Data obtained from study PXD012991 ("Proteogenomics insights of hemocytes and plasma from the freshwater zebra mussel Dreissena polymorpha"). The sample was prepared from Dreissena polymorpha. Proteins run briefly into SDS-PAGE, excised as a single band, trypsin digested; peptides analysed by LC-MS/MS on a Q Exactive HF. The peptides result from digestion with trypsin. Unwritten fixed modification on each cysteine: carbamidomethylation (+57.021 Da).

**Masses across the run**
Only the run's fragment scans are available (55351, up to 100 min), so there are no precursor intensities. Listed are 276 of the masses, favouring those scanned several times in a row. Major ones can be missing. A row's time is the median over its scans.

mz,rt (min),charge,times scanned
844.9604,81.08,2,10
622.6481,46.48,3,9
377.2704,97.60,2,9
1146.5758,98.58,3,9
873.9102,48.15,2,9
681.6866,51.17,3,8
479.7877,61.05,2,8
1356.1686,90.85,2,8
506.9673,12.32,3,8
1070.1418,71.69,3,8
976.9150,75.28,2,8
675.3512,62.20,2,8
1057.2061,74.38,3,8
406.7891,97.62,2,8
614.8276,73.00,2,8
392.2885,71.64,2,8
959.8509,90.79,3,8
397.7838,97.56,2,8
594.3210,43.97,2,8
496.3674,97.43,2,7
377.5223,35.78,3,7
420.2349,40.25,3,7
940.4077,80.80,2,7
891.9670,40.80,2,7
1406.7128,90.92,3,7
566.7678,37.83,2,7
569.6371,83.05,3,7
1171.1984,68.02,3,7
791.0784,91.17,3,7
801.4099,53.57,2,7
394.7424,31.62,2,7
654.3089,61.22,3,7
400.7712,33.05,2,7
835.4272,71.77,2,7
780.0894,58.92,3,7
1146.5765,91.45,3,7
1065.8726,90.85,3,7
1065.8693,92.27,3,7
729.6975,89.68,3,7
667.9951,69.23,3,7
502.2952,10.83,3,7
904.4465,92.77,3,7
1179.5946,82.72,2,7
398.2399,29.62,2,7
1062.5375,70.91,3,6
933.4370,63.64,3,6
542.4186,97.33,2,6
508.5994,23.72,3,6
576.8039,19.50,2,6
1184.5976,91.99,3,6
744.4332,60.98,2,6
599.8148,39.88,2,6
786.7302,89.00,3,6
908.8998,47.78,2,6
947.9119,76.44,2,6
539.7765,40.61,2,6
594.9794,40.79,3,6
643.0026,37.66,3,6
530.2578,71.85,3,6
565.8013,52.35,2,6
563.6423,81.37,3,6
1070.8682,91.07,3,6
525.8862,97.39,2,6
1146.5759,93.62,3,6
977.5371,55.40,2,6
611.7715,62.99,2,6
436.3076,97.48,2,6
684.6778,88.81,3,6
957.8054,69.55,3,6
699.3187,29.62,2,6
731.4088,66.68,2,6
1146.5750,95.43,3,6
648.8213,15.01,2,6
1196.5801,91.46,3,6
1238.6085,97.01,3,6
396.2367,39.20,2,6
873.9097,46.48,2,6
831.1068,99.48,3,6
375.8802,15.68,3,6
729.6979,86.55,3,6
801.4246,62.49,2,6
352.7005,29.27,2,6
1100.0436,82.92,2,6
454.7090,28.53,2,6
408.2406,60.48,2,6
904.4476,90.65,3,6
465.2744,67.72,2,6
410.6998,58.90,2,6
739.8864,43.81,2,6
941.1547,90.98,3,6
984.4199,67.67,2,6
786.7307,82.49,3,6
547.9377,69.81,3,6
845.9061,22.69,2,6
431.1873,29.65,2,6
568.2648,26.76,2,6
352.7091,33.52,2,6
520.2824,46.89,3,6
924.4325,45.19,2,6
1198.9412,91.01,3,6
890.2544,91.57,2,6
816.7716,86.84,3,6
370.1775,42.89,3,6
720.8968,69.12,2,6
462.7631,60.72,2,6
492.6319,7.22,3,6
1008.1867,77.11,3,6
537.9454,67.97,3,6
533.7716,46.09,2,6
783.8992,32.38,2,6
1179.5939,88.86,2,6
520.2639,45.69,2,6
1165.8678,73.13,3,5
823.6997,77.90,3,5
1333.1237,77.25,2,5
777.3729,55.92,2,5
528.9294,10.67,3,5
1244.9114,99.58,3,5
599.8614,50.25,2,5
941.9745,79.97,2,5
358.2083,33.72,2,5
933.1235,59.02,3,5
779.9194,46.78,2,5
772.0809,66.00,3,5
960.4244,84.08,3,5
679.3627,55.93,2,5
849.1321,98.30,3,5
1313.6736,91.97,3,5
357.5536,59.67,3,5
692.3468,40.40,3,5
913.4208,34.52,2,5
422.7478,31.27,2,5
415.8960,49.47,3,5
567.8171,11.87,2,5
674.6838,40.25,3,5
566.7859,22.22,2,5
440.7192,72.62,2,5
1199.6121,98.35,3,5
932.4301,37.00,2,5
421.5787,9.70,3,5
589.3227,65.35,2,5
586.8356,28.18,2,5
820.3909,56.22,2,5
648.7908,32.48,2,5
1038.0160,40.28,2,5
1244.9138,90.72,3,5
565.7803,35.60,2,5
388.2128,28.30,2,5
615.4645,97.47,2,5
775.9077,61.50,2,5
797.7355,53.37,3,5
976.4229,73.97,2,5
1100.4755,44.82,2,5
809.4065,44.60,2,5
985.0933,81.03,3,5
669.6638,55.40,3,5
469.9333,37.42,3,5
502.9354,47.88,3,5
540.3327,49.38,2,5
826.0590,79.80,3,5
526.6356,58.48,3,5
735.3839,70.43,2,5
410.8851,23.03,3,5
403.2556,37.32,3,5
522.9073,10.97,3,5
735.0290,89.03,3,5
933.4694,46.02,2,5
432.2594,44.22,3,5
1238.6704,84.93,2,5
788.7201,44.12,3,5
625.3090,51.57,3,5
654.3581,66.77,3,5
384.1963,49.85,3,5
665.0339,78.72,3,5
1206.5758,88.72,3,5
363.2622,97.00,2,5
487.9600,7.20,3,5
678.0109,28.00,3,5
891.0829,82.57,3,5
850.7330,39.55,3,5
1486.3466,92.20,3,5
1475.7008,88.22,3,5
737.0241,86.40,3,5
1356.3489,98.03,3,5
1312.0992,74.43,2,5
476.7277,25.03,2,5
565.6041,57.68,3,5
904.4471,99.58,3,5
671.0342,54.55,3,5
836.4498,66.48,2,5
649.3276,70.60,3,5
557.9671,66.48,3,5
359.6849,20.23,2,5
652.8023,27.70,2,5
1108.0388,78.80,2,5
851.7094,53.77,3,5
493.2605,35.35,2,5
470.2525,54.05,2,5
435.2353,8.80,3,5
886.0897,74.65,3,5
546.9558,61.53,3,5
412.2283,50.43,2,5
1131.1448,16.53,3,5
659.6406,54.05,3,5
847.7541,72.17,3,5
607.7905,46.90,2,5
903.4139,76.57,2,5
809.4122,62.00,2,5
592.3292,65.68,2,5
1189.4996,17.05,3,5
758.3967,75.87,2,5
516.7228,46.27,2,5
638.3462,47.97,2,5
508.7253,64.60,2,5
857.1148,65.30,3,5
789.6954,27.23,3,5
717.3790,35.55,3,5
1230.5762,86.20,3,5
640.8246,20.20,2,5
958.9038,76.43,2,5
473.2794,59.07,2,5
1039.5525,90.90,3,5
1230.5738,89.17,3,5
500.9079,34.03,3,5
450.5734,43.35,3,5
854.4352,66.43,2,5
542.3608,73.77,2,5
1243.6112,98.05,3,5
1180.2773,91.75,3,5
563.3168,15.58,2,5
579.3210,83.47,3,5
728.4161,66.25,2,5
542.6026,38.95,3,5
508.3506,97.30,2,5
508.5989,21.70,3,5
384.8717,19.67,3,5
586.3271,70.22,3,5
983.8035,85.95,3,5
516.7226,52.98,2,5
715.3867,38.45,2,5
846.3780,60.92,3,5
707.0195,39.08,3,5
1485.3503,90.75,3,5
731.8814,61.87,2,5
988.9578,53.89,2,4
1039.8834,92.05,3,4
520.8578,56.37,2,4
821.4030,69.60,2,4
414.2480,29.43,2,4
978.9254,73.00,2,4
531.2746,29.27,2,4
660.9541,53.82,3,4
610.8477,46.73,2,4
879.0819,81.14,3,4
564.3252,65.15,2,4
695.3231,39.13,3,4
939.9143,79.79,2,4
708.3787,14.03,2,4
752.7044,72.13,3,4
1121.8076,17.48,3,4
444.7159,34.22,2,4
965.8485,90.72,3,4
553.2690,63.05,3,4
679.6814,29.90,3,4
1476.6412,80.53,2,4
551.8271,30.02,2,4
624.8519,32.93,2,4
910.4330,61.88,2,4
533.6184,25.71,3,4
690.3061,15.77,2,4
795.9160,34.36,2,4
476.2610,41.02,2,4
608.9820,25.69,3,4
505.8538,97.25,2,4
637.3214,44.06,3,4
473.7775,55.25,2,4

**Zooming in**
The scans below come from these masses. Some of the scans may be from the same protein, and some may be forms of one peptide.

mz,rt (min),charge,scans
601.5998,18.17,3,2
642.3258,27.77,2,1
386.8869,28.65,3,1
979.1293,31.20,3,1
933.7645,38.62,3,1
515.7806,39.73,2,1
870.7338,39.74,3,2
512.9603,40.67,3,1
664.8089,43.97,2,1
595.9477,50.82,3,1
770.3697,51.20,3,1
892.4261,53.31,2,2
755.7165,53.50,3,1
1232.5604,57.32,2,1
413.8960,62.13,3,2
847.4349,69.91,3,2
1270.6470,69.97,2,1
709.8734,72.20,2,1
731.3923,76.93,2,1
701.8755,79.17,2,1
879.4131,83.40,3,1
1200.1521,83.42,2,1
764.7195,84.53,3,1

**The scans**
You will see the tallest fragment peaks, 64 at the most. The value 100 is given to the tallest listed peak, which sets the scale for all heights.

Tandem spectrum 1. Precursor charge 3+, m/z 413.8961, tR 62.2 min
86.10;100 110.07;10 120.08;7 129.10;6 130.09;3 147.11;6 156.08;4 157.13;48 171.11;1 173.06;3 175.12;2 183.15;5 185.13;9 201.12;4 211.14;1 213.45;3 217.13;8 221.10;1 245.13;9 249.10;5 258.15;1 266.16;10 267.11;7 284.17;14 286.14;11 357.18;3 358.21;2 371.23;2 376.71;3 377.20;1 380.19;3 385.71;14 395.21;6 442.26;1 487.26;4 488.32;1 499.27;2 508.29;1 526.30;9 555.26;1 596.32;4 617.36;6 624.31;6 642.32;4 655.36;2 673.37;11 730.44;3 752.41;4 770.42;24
Identified fragments:
86.10	immonium L/I
157.13	a2
770.42	y6
284.17	y2
385.71	y6++
286.14	int LGD
673.37	y5
266.16	y2-H2O
110.07	immonium H
526.30	y4
245.13	int PF
185.13	b2
217.13	int PF-CO
267.11	int EH
120.08	immonium F
624.31	int PFIEH
147.11	y1
129.10	y1-H2O
395.21	y3-H2O
183.15	int IP-CO
249.10	int EH-H2O
487.26	int PFIE
752.41	y6-H2O
376.71	y6-H2O++
130.09	y1-NH3
173.06	int GD
380.19	int IEH
357.18	b4
655.36	y5-H2O
358.21	int IPF
211.14	int IP
442.26	y7++
508.29	y4-H2O
171.11	int LG
377.20	y6-NH3++
ID: ALGDIPFIEHK 99%

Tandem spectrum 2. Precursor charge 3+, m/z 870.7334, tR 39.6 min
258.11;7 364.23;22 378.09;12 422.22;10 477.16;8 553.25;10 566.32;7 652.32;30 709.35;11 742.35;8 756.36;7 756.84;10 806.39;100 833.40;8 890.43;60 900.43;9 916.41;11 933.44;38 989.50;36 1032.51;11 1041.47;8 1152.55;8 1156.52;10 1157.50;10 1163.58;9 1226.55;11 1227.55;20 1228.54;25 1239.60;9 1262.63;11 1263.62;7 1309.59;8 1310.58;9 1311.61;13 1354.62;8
Identified fragments: no ion series assigned
ID: none found

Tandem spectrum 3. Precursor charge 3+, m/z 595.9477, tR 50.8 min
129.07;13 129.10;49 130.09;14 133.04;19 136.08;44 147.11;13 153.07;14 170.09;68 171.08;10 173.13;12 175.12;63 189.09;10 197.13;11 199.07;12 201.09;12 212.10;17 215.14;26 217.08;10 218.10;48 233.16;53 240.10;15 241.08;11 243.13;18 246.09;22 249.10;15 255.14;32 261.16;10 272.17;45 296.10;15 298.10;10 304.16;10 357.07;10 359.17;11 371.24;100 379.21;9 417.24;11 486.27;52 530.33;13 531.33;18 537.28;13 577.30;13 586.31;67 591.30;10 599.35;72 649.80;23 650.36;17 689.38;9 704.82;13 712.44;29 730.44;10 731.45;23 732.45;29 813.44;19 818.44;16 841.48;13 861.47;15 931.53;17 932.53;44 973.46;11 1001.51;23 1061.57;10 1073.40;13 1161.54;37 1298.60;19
Identified fragments:
371.24	y3
599.35	y5
175.12	y1
486.27	y4
218.10	a2
272.17	y2
1161.54	y9
255.14	y2-NH3
712.44	y6
215.14	int EI-CO
1001.51	y8
649.80	y10++
246.09	b2
133.04	immonium C(cam)
1298.60	y10
243.13	int EI
704.82	y11-H2O++
1073.40	b8
841.48	y7
359.17	b3
197.13	int VP
298.10	int HC
379.21	int IQH
ID: NMIQHCCEILDVPR selected as M+1 50%; alternatively NMIQHCCEIIDVPR selected as M+1 50%
The I/L forms fit the peaks equally well.

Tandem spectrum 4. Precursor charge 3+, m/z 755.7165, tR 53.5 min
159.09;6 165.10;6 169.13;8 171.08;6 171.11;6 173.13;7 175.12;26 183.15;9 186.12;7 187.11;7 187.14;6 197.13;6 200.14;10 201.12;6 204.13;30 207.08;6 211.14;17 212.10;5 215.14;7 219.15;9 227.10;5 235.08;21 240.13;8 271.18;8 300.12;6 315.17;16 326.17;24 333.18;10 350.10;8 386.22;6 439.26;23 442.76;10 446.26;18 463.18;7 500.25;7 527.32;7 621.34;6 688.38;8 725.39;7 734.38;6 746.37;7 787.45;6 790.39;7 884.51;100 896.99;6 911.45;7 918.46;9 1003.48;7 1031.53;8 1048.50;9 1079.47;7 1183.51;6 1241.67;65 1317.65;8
Identified fragments:
884.51	y8
204.13	y2
326.17	int PVE
439.26	int PVEI
235.08	b2
446.26	y4
315.17	y3-H2O
442.76	y8++
333.18	y3
200.14	int AK
688.38	y6
271.18	y5-H2O++
169.13	int PV-CO
350.10	b3
187.11	y2-NH3
186.12	y2-H2O
173.13	int SL-CO
1003.48	b9-CH4SO
463.18	b4
197.13	int PV
787.45	y7
734.38	prec-CH4SO+++
201.12	int SL
207.08	a2
171.08	b2-CH4SO
ID: M[Oxidation]SDIM[Oxidation]KESLDAKPVEILEGK 90%

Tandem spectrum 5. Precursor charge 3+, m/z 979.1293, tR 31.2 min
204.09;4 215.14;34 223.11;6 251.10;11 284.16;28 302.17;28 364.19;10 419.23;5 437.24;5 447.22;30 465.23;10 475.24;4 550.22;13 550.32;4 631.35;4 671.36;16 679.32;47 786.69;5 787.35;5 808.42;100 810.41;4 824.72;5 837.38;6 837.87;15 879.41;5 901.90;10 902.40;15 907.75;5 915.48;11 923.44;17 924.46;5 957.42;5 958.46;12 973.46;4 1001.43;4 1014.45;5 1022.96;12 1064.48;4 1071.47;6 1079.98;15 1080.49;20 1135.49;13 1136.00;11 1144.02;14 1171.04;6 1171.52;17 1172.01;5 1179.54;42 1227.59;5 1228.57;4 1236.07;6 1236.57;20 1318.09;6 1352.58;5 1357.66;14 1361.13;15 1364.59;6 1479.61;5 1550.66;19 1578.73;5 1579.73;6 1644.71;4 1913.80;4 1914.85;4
Identified fragments:
808.42	y6
679.32	y10++
1179.54	y20++
215.14	b2
447.22	b4-H2O
284.16	b3-H2O
302.17	b3
923.44	y7
671.36	y5
1361.13	y23++
1079.98	y18++
902.40	y15++ 13C
1144.02	y19++
1357.66	y10
1135.49	y19-NH3++
550.22	int DYRD
1022.96	y17++
251.10	int SY
465.23	b4
364.19	int LSY
901.90	y15++
1171.04	y20-NH3++
1579.73	b15 13C
1236.07	y21++
223.11	int SY-CO
837.38	y14++
1071.47	y18-NH3++
957.42	y16-NH3++
907.75	y23+++
1578.73	b15
1014.45	y17-NH3++
1227.59	y21-NH3++
437.24	a4
973.46	prec-NH3+++
1064.48	b19++
631.35	b6-H2O
475.24	y3
ID: TLSYIAQNNKEGSGDYRDDHPVYHR 99%

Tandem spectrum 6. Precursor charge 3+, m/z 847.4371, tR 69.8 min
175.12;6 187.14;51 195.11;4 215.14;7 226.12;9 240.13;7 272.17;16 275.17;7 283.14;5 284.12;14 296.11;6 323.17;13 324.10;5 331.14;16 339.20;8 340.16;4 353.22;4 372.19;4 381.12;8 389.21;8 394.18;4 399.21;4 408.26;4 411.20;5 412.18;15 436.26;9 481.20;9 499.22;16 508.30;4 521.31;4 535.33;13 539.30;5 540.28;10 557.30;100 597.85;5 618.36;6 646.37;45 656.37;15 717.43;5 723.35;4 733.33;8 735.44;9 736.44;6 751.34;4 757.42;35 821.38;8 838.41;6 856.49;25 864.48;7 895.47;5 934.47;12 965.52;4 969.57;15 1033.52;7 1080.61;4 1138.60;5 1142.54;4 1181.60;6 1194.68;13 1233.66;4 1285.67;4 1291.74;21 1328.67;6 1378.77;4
Identified fragments:
557.30	y6
646.37	y13++
757.42	y8
856.49	y9
1291.74	y13
499.22	int PGEQS
331.14	b3
656.37	y7
969.57	y10
412.18	int PGEQ
284.12	int PGE
1194.68	y12
535.33	int PPQLV
323.17	int PPQ
540.28	y6-NH3
436.26	int PPQL
226.12	int PQ
389.21	y4
381.12	int CYG
733.33	b7-H2O
339.20	int PQL
275.17	y3
296.11	int CY-CO
895.47	y18++
411.20	int PANGA
283.14	int PAN
324.10	int CY
597.85	y12++
723.35	a7
1080.61	y11-NH3
751.34	b7
1378.77	y14
195.11	y4++
340.16	int PANG
372.19	y4-NH3
ID: GLCYGSLPGEQSPPQLVTVPANGAK 90%

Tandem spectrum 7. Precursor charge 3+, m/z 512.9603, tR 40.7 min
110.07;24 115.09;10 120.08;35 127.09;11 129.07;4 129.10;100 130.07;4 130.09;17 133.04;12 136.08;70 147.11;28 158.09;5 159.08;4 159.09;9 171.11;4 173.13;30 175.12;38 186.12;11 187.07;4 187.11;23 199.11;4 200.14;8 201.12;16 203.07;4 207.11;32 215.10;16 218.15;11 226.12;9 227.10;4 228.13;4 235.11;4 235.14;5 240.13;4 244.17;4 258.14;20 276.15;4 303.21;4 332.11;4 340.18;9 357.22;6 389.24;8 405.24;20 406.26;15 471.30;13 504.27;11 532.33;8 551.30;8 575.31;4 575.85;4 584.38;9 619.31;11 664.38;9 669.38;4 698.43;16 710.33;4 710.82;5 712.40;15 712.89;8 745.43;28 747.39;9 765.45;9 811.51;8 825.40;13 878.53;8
Identified fragments:
129.10	y1-H2O
120.08	immonium F
173.13	a2
147.11	y1
258.14	y2-H2O
130.09	y1-NH3
201.12	b2
712.40	y13++
765.45	y6
389.24	y3
878.53	y7
532.33	y9++
575.85	y10++
276.15	y2
ID: LSDASGKLTFKLEK 99%

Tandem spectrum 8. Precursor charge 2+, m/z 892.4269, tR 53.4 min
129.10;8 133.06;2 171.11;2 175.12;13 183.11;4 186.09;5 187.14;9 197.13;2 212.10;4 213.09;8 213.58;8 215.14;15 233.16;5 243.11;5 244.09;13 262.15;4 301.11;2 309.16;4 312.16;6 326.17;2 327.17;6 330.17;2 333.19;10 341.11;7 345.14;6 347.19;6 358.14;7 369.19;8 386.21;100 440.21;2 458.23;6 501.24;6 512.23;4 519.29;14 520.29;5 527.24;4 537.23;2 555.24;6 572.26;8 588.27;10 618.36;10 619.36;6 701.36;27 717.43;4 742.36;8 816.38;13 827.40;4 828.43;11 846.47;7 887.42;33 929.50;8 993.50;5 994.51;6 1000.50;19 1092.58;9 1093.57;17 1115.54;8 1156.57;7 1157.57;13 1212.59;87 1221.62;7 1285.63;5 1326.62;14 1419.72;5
Identified fragments:
386.21	y3
1212.59	y11
887.42	y8
701.36	y6
1000.50	y9
215.14	b2
1326.62	y12
816.38	y7
175.12	y1
244.09	int DQ
588.27	y5
187.14	a2
572.26	b5
1115.54	y10
369.19	y3-NH3
213.09	int PD
358.14	int DQN
555.24	b5-NH3
312.16	b3-H2O
345.14	int TDQ
458.23	b4
501.24	y4
243.11	int QN
212.10	int NP
440.21	b4-H2O
326.17	int PDI
330.17	b3
197.13	b2-H2O
ID: LTDQNPDIADLSDPNR 99%

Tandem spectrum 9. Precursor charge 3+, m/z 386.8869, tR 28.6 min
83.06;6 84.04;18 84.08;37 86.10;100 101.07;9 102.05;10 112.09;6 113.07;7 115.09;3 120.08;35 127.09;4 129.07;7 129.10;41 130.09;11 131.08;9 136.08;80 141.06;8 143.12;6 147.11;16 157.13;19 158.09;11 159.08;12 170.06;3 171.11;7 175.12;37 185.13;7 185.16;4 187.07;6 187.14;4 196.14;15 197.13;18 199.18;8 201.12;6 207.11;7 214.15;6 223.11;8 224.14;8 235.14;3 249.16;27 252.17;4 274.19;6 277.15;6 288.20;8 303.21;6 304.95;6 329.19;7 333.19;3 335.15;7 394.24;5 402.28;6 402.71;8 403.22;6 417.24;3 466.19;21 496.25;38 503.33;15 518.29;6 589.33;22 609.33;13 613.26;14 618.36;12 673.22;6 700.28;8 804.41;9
Identified fragments:
86.10	immonium L/I
129.10	y1-H2O
84.08	immonium K-NH3
84.04	immonium E-H2O
147.11	y1
503.33	y4
618.36	y5
130.09	y1-NH3
102.05	immonium E
101.07	a1
804.41	y7
224.14	b2-H2O
402.71	y7++
112.09	immonium R-NH3
214.15	a2
303.21	y2
402.28	y3
394.24	b4-H2O
252.17	y4++
ID: QLLGEDTVRK 99%

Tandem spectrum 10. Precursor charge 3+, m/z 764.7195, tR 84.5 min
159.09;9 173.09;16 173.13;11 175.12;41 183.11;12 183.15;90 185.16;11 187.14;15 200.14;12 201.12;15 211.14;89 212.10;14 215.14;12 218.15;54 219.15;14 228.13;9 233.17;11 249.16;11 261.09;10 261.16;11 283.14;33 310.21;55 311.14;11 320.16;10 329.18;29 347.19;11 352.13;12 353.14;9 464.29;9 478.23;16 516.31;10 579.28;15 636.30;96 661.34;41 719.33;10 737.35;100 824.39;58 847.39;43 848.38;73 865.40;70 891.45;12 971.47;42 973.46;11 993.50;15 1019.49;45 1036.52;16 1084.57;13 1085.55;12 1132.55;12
Identified fragments:
737.35	y7
636.30	y6
183.15	int PI-CO
211.14	int PI
848.38	y8-NH3
865.40	y8
824.39	y14++
310.21	int PIV
218.15	y2
1019.49	y9-NH3
847.39	y8-H2O
283.14	int YF-CO
329.18	y3-H2O
173.09	b2
1036.52	y9
478.23	y4
201.12	y2-NH3
579.28	y5
352.13	int YGM
1132.55	y10-NH3
200.14	y2-H2O
347.19	y3
233.17	int FL-CO
973.46	b17++
261.16	int FL
311.14	int YF
261.09	int ME
719.33	y7-H2O
320.16	int VYG
464.29	b5-H2O
ID: TAPIVYGMYFLK[Carbamyl]QTGTMEAK 80%

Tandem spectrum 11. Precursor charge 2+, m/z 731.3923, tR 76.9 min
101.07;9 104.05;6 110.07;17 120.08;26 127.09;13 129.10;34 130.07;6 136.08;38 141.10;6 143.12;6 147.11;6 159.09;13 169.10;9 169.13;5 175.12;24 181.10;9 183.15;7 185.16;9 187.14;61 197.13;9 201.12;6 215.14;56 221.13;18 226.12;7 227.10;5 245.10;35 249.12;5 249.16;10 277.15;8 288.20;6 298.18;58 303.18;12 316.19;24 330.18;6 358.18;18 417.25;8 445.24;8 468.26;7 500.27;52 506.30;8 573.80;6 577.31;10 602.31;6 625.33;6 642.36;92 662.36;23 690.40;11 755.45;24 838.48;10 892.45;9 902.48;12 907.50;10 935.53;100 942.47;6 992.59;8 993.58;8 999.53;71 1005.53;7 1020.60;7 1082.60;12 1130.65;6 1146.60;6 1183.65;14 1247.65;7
Identified fragments:
935.53	y9-CH4SO
642.36	y6
999.53	y9
187.14	a2
298.18	b3-H2O
215.14	b2
500.27	y9++
245.10	int PM[Oxidation]
120.08	immonium F
755.45	y7
175.12	y1
316.19	b3
221.13	int TF-CO
358.18	int PM[Oxidation]I
1183.65	y11-CH4SO
902.48	y8
1082.60	y10-CH4SO
303.18	y3
838.48	y8-CH4SO
197.13	b2-H2O
445.24	b4-H2O
1247.65	y11
1146.60	y10
625.33	y6-NH3
573.80	y10++
104.05	immonium M
249.12	int TF
ID: TLTFPM[Oxidation]IPLEAGR 99%
Probably co-isolated: IPQIRDPSLPALSDLPASFR, charge 3, m/z 731.74; its peaks: y5 577.31, y6 690.40, y8 892.45, b8 907.50

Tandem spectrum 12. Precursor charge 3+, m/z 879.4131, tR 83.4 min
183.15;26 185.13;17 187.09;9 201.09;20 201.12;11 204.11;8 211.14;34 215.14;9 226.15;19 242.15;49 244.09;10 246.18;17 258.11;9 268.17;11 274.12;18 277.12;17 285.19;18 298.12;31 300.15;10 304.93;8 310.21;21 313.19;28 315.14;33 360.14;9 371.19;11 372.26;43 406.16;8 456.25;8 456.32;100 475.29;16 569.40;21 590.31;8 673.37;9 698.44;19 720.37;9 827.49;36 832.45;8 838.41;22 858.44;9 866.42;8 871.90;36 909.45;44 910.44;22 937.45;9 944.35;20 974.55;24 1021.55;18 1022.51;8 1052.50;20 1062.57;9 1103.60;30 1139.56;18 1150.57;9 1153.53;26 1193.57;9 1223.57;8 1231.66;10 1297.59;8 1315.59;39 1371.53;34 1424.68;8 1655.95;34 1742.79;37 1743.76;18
Identified fragments:
1153.53	y10
1052.50	y9
475.29	y4
201.12	b2
937.45	y8
832.45	b8
866.42	y7
590.31	y5
ID: LSDKFGALYDDAWTDAFEDLTNK selected as M+1 90%

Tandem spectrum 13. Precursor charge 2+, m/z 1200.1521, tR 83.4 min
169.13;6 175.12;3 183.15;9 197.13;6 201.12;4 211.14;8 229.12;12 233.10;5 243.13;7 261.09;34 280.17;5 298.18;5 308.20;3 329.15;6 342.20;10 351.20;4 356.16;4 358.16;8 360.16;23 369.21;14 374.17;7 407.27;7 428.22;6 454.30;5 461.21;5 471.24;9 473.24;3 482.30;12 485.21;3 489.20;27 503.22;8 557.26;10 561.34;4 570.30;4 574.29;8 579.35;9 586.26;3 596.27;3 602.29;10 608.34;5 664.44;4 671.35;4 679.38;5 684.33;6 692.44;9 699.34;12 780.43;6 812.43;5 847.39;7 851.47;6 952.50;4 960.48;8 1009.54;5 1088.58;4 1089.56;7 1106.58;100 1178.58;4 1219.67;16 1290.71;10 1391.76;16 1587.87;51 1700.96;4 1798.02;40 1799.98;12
Identified fragments:
1106.58	y11
1587.87	y16
1798.02	y18
261.09	b2
489.20	b4
360.16	b3
1219.67	y12
1391.76	y14
369.21	int PVTA
699.34	b6
229.12	int EV
482.30	int PVTAL
1290.71	y13
342.20	int VEL
602.29	b5
579.35	int PLPVTA
183.15	int LP-CO
471.24	int EVEL
211.14	int LP
358.16	int EVE
574.29	a5
407.27	int PLPV
243.13	int EL
1089.56	y11-NH3
169.13	int PV-CO
780.43	y7
197.13	int PV
851.47	y8
233.10	a2
298.18	int PVT
1009.54	y10
812.43	b7
280.17	int PVT-H2O
461.21	a4
608.34	y5
679.38	y6
1700.96	y17
1088.58	y11-H2O
952.50	y9
201.12	int VT
671.35	a6
308.20	int PLP
ID: MEVELPLPVTALPGTATANAYIK 99%

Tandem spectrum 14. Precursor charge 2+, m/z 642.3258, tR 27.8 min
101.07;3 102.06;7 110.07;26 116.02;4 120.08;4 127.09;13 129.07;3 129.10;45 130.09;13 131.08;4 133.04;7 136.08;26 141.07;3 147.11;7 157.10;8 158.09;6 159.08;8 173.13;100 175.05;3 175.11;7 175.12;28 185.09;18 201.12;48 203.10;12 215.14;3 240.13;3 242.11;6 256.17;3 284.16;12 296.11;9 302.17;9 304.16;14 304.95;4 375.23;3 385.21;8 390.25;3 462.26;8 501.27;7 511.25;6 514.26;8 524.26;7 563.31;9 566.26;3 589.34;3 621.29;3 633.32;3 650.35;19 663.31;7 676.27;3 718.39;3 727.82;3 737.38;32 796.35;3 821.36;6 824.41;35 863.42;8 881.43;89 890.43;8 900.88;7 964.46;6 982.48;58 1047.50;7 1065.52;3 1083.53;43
Identified fragments:
173.13	a2
881.43	y9
982.48	y10
201.12	b2
1083.53	y11
824.41	y8
737.38	y7
175.12	y1
650.35	y6
185.09	int TT-H2O
284.16	b3-H2O
203.10	int TT
563.31	y5
302.17	b3
462.26	y4
385.21	b4-H2O
863.42	y9-H2O
159.08	int TG
964.46	y10-H2O
158.09	y1-NH3
131.08	int TG-CO
215.14	int LT
633.32	prec-H2O++
141.07	int TG-H2O
375.23	y3
1065.52	y11-H2O
ID: SLTTGSSSTSSLR 99%

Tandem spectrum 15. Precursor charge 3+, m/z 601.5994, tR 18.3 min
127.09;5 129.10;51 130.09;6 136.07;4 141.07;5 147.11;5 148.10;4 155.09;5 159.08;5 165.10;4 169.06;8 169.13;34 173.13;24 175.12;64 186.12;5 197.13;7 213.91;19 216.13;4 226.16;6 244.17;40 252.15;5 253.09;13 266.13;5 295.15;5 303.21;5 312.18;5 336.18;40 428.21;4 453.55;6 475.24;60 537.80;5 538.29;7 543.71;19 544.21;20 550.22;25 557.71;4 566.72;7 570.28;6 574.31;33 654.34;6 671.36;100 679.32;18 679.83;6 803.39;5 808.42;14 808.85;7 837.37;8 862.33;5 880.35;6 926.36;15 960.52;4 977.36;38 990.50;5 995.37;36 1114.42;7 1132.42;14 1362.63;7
Compared with scan 5, this peptide measures about 1132.59 Da lighter. Shared peaks include scan 5's y3, y5, y6, y10++ and y14++.
Identified fragments:
671.36	y5
175.12	y1
475.24	y3
336.18	y5++
977.36	b9-H2O
995.37	b9
169.13	int PV-CO
574.31	y4
550.22	int DYRD
679.32	y10++
1132.42	b10
808.42	y6
253.09	int DH
837.37	y14++
169.06	b2-H2O
1114.42	b10-H2O
197.13	int PV
566.72	b10++
808.85	y13++
880.35	b8
654.34	y5-NH3
312.18	y2
862.33	b8-H2O
159.08	a2
295.15	y2-NH3
557.71	b10-H2O++
136.07	immonium Y
ID: EGSGDYRDDHPVYHR 99%

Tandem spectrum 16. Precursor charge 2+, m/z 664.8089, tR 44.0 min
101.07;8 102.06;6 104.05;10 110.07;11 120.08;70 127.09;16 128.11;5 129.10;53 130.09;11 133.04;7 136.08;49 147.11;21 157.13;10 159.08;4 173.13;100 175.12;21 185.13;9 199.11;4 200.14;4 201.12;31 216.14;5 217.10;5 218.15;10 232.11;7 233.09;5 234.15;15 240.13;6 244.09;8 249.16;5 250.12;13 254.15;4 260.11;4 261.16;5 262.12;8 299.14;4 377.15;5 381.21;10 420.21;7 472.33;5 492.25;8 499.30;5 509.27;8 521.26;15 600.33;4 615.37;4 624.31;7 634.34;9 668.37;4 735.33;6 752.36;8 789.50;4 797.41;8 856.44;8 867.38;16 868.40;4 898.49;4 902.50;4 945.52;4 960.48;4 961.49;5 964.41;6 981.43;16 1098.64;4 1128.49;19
Identified fragments:
173.13	a2
120.08	immonium F
129.10	y1-H2O
136.08	immonium Y
201.12	b2
147.11	y1
1128.49	y9
981.43	y8
867.38	y7
130.09	y1-NH3
218.15	y2
381.21	y3
262.12	int FN
752.36	y6
509.27	y4
244.09	int DQ
101.07	immonium Q
492.25	y4-NH3
735.33	y6-NH3
377.15	int FND
261.16	int IF
200.14	y2-H2O
ID: SIFNDQDQYAK 99%

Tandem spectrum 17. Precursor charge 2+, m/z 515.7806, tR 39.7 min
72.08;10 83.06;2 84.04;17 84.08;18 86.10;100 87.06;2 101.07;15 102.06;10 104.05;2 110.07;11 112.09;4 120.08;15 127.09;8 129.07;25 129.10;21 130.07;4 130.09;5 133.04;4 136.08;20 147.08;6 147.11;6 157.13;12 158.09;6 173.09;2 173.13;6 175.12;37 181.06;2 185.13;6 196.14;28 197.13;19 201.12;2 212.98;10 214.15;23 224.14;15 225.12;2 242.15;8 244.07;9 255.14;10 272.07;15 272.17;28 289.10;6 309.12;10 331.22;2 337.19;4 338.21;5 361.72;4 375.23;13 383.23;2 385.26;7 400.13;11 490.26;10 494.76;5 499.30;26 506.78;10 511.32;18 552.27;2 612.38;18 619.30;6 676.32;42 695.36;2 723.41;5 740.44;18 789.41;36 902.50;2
Compared with scan 9, the neutral mass is about 128.09 Da lighter. Shifted by that mass: that scan's y2 to 175.12 (y1 here), y4 to 375.23 (y3 here), y5 to 490.26 (y4 here), y7 to 676.32 (y6 here).
Identified fragments:
86.10	immonium L/I
676.32	y6
175.12	y1
789.41	y7
214.15	a2
84.04	immonium E-H2O
101.07	a1
224.14	b2-H2O
375.23	y3
490.26	y4
72.08	immonium V
506.78	prec-H2O++
102.06	immonium E
242.15	b2
619.30	y5
158.09	y1-NH3
173.13	int TV-CO
338.21	b3-NH3
112.09	immonium R-NH3
902.50	y8
201.12	int TV
225.12	b2-NH3
ID: QLLGEDTVR 99%

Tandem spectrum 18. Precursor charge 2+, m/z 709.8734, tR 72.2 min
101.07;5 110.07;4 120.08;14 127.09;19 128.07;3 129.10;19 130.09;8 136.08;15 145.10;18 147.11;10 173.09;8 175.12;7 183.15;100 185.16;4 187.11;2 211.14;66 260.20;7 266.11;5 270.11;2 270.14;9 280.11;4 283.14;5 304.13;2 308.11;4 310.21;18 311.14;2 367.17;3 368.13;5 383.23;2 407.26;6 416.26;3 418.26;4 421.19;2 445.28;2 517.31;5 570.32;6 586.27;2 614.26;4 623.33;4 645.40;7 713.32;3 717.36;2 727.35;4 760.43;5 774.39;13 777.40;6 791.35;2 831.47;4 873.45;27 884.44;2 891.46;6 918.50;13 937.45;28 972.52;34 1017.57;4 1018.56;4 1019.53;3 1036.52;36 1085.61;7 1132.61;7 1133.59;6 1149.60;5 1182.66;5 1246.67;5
Identified fragments:
1036.52	y8
972.52	y8-CH4SO
937.45	y7
873.45	y7-CH4SO
129.10	y1-H2O
310.21	int PIV
145.10	a2
136.08	immonium Y
120.08	immonium F
774.39	y6
147.11	y1
270.14	b3
173.09	b2
130.09	y1-NH3
260.20	y2
407.26	y3
570.32	y4
368.13	int YGM[Oxidation]
1149.60	y9
1182.66	y10-CH4SO
717.36	y5
ID: TAPIVYGM[Oxidation]YFLK 99%

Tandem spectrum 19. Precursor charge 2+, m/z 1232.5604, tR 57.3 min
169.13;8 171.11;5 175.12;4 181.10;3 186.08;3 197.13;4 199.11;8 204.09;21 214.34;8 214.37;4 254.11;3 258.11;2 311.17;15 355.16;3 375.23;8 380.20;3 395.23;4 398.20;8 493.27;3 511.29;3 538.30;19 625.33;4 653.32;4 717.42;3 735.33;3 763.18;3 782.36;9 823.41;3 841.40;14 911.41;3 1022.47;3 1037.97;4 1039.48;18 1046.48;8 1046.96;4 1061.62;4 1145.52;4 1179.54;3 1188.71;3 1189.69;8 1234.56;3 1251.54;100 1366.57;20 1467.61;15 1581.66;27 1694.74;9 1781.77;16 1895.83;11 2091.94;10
Identified fragments:
1251.54	y10
1581.66	y13
1366.57	y11
538.30	y4
1039.48	y8
1781.77	y15
311.17	int PVN
1467.61	y12
1895.83	y16
2091.94	y18
1694.74	y14
782.36	y6
375.23	y3
199.11	int PT
1046.48	y18++
398.20	int PVNS
169.13	int PV-CO
171.11	int PT-CO
175.12	y1
625.33	int PVNSLN
1037.97	y18-NH3++
197.13	int PV
1145.52	y20++
395.23	int PTPV
653.32	y5
254.11	b3-H2O
181.10	int PT-H2O
355.16	b4-H2O
911.41	y7
511.29	int PVNSL
ID: SSPTPVNSLNTDPDQEEDYSLR 99%

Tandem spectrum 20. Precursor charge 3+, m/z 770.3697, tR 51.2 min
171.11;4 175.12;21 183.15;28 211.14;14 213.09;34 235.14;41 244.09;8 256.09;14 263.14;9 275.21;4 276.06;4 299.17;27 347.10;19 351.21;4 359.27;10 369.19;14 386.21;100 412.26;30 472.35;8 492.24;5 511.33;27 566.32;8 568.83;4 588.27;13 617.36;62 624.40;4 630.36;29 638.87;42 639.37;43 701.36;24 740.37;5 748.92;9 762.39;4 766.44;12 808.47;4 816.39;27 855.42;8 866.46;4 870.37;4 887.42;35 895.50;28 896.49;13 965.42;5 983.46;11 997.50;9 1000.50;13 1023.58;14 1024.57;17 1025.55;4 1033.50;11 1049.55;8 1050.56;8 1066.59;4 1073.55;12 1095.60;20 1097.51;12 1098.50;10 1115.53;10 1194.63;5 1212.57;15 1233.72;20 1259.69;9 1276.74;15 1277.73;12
Compared with scan 8, the neutral mass is about 525.25 Da heavier. Recurring here: that scan's y3, y5, y6, y7, y8, y9, y10 and y11. Shifted by that mass: that scan's b2 to 740.37 (b7 here), b3 to 855.42 (b8 here), b4 to 983.46 (b9 here), b5 to 1097.51 (b10 here).
Identified fragments:
386.21	y3
887.42	y8
816.39	y7
701.36	y6
175.12	y1
1212.57	y11
369.19	y3-NH3
588.27	y5
1000.50	y9
1097.51	b10
983.46	b9
1033.50	b10-CH4SO
1115.53	y10
1098.50	y20++
855.42	b8
740.37	b7
492.24	b9++
ID: LAGHM[Oxidation]LTDQNPDIADLSDPNR 99%

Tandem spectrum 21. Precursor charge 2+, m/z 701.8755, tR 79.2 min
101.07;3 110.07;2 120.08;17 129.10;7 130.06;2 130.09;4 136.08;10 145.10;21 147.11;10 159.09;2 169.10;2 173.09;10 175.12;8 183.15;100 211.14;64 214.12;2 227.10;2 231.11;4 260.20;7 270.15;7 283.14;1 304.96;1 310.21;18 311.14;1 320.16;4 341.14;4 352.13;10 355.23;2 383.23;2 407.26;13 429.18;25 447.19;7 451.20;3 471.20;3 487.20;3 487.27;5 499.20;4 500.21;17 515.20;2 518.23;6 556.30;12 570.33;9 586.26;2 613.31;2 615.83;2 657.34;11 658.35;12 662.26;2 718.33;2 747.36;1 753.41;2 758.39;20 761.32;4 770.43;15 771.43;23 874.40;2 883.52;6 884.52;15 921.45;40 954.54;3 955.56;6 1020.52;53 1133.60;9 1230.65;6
Compared with scan 18, this peptide measures about 16.00 Da lighter. The peaks in common include that scan's b2, b3, y1, y2, y3 and y4. Shifted by that mass: that scan's y6 to 758.39, y7 to 921.45, y8 to 1020.52, y9 to 1133.60.
Identified fragments:
1020.52	y8
921.45	y7
145.10	a2
758.39	y6
310.21	int PIV
120.08	immonium F
407.26	y3
173.09	b2
352.13	int YGM
136.08	immonium Y
147.11	y1
570.33	y4
1133.60	y9
260.20	y2
270.15	b3
129.10	y1-H2O
1230.65	y10
499.20	int GMYF
320.16	int VYG
130.09	y1-NH3
451.20	int VYGM
615.83	y10++
515.20	int YGMY
383.23	b4
355.23	a4
ID: TAPIVYGMYFLK 99%

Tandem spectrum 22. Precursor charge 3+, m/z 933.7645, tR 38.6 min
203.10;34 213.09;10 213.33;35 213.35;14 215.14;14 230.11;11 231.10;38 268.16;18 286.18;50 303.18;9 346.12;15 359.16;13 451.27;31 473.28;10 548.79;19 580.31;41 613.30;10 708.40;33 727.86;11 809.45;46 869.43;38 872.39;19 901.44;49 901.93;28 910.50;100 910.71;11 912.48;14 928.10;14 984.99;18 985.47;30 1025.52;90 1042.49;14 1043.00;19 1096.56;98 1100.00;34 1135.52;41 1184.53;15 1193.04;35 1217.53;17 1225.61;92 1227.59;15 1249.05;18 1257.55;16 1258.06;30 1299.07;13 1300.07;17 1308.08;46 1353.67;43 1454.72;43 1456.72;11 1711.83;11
Identified fragments:
910.50	y7
1096.56	y9
1225.61	y10
1025.52	y8
286.18	b3
809.45	y6
1308.08	y22++
1454.72	y12
1353.67	y11
580.31	y4
1135.52	y19++
231.10	int TE
1193.04	y20++
1100.00	y18++
203.10	int TT
708.40	y5
451.27	y3
1258.06	y21++ 13C
548.79	y9++
872.39	y22+++
1043.00	y17++ 13C
268.16	b3-H2O
984.99	y16++
1249.05	y21-NH3++
1217.53	b11
1257.55	y21++
346.12	int TED
1184.53	y20-NH3++
928.10	prec-NH3+++
215.14	int LT
1042.49	y17++
1299.07	y22-H2O++
359.16	int DDK
230.11	int QT
727.86	y12++
1711.83	y14
613.30	y10++
213.09	int TE-H2O
ID: ALTEDADDKEEQTQEADTTKELYR 99%

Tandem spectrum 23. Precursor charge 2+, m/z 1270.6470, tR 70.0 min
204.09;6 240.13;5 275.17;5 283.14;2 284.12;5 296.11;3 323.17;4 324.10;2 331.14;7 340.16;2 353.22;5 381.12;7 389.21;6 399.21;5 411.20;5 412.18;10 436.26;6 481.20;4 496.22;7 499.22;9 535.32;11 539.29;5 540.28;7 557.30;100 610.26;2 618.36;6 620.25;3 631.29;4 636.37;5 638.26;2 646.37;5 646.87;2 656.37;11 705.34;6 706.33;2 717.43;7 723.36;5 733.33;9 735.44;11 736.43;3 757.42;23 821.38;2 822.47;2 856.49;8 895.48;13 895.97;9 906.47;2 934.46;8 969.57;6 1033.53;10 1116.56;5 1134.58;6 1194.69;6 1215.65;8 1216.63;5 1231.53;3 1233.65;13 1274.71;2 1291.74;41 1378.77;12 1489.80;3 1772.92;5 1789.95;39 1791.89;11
The same neutral mass as scan 6, at another charge and at about the same time. Recurring here: scan 6's y8, y9, y10, y12, y13, y13++, y14 and y18++.
Identified fragments:
557.30	y6
1291.74	y13
1789.95	y18
757.42	y8
895.48	y18++
1378.77	y14
535.32	int PPQLV
656.37	y7
412.18	int PGEQ
499.22	int PGEQS
733.33	b7-H2O
856.49	y9
331.14	b3
381.12	int CYG
540.28	y6-NH3
389.21	y4
436.26	int PPQL
969.57	y10
1194.69	y12
636.37	int PPQLVT
1772.92	y18-NH3
411.20	int PANGA
646.37	y13++
284.12	int PGE
275.17	y3
323.17	int PPQ
620.25	b6-H2O
1489.80	y15-NH3
296.11	int CY-CO
1274.71	y13-NH3
638.26	b6
283.14	int PAN
324.10	int CY
340.16	int PANG
ID: GLCYGSLPGEQSPPQLVTVPANGAK 99%

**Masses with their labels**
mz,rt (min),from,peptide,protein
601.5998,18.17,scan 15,EGSGDYRDDHPVYHR,Alpha-2-macroglobulin domain-containing protein (A0A9D4DPQ8)
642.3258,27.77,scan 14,SLTTGSSSTSSLR,Rho guanine nucleotide exchange factor (A0A9D3YSF7)
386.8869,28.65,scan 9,QLLGEDTVRK,Rho guanine nucleotide exchange factor (A0A9D3YSF7)
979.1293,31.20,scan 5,TLSYIAQNNKEGSGDYRDDHPVYHR,Alpha-2-macroglobulin domain-containing protein (A0A9D4DPQ8)
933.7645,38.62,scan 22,ALTEDADDKEEQTQEADTTKELYR,Actin-modulator (A0A9D4JQT0)
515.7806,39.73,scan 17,QLLGEDTVR,Rho guanine nucleotide exchange factor (A0A9D3YSF7)
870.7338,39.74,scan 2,no label,-
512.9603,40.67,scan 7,LSDASGKLTFKLEK,Actin-modulator (A0A9D4JQT0)
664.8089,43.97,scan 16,SIFNDQDQYAK,Alpha-2-macroglobulin domain-containing protein (A0A9D4DPQ8)
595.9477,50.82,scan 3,NMIQHCCEILDVPR selected as M+1 (I or L uncertain),DEK-C domain-containing protein (A0A9D3Y4Y4)
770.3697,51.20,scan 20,LAGHM[Oxidation]LTDQNPDIADLSDPNR,Mitochondria-eating protein (A0A9D4HCR6)
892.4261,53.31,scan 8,LTDQNPDIADLSDPNR,Mitochondria-eating protein (A0A9D4HCR6)
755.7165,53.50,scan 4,M[Oxidation]SDIM[Oxidation]KESLDAKPVEILEGK,DEK-C domain-containing protein (A0A9D3Y4Y4)
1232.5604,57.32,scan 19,SSPTPVNSLNTDPDQEEDYSLR,Rho guanine nucleotide exchange factor (A0A9D3YSF7)
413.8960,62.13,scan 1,ALGDIPFIEHK,DEK-C domain-containing protein (A0A9D3Y4Y4)
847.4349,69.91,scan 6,GLCYGSLPGEQSPPQLVTVPANGAK,Alpha-2-macroglobulin domain-containing protein (A0A9D4DPQ8)
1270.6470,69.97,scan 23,GLCYGSLPGEQSPPQLVTVPANGAK,Alpha-2-macroglobulin domain-containing protein (A0A9D4DPQ8)
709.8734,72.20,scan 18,TAPIVYGM[Oxidation]YFLK,Alpha-2-macroglobulin domain-containing protein (A0A9D4DPQ8)
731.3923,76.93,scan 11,TLTFPM[Oxidation]IPLEAGR,Alpha-2-macroglobulin domain-containing protein (A0A9D4DPQ8)
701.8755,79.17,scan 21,TAPIVYGMYFLK,Alpha-2-macroglobulin domain-containing protein (A0A9D4DPQ8)
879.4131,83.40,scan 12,LSDKFGALYDDAWTDAFEDLTNK selected as M+1,Mitochondria-eating protein (A0A9D4HCR6)
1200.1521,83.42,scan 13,MEVELPLPVTALPGTATANAYIK,Alpha-2-macroglobulin domain-containing protein (A0A9D4DPQ8)
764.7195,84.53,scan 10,TAPIVYGMYFLK[Carbamyl]QTGTMEAK (uncertain),"Alpha-2-macroglobulin domain-containing protein (A0A9D4DPQ8), if the peptide is right"

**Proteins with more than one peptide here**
- Scans 1, 3 and 4: 3 peptides of DEK-C domain-containing protein (DPMN_081428, A0A9D3Y4Y4). These scans cover residues 108-127, 130-140 and 200-213 of its 453 residues.
- Scans 5, 6, 11, 13, 15, 16, 18, 21 and 23: 7 peptides of Alpha-2-macroglobulin domain-containing protein (DPMN_187017, A0A9D4DPQ8). These scans cover residues 343-353, 468-505, 577-599, 632-643 and 717-741 of its 946 residues. Scan 10 may belong here too.
- Scans 7 and 22: 2 peptides of Actin-modulator (DPMN_118095, A0A9D4JQT0). These scans cover residues 254-291 of its 367 residues.
- Scans 8, 12 and 20: 3 peptides of Mitochondria-eating protein (DPMN_104258, A0A9D4HCR6). These scans cover residues 124-144 and 148-170 of its 354 residues.
- Scans 9, 14, 17 and 19: 4 peptides of Rho guanine nucleotide exchange factor (DPMN_078414, A0A9D3YSF7). These scans cover residues 37-58, 496-508 and 541-550 of its 639 residues.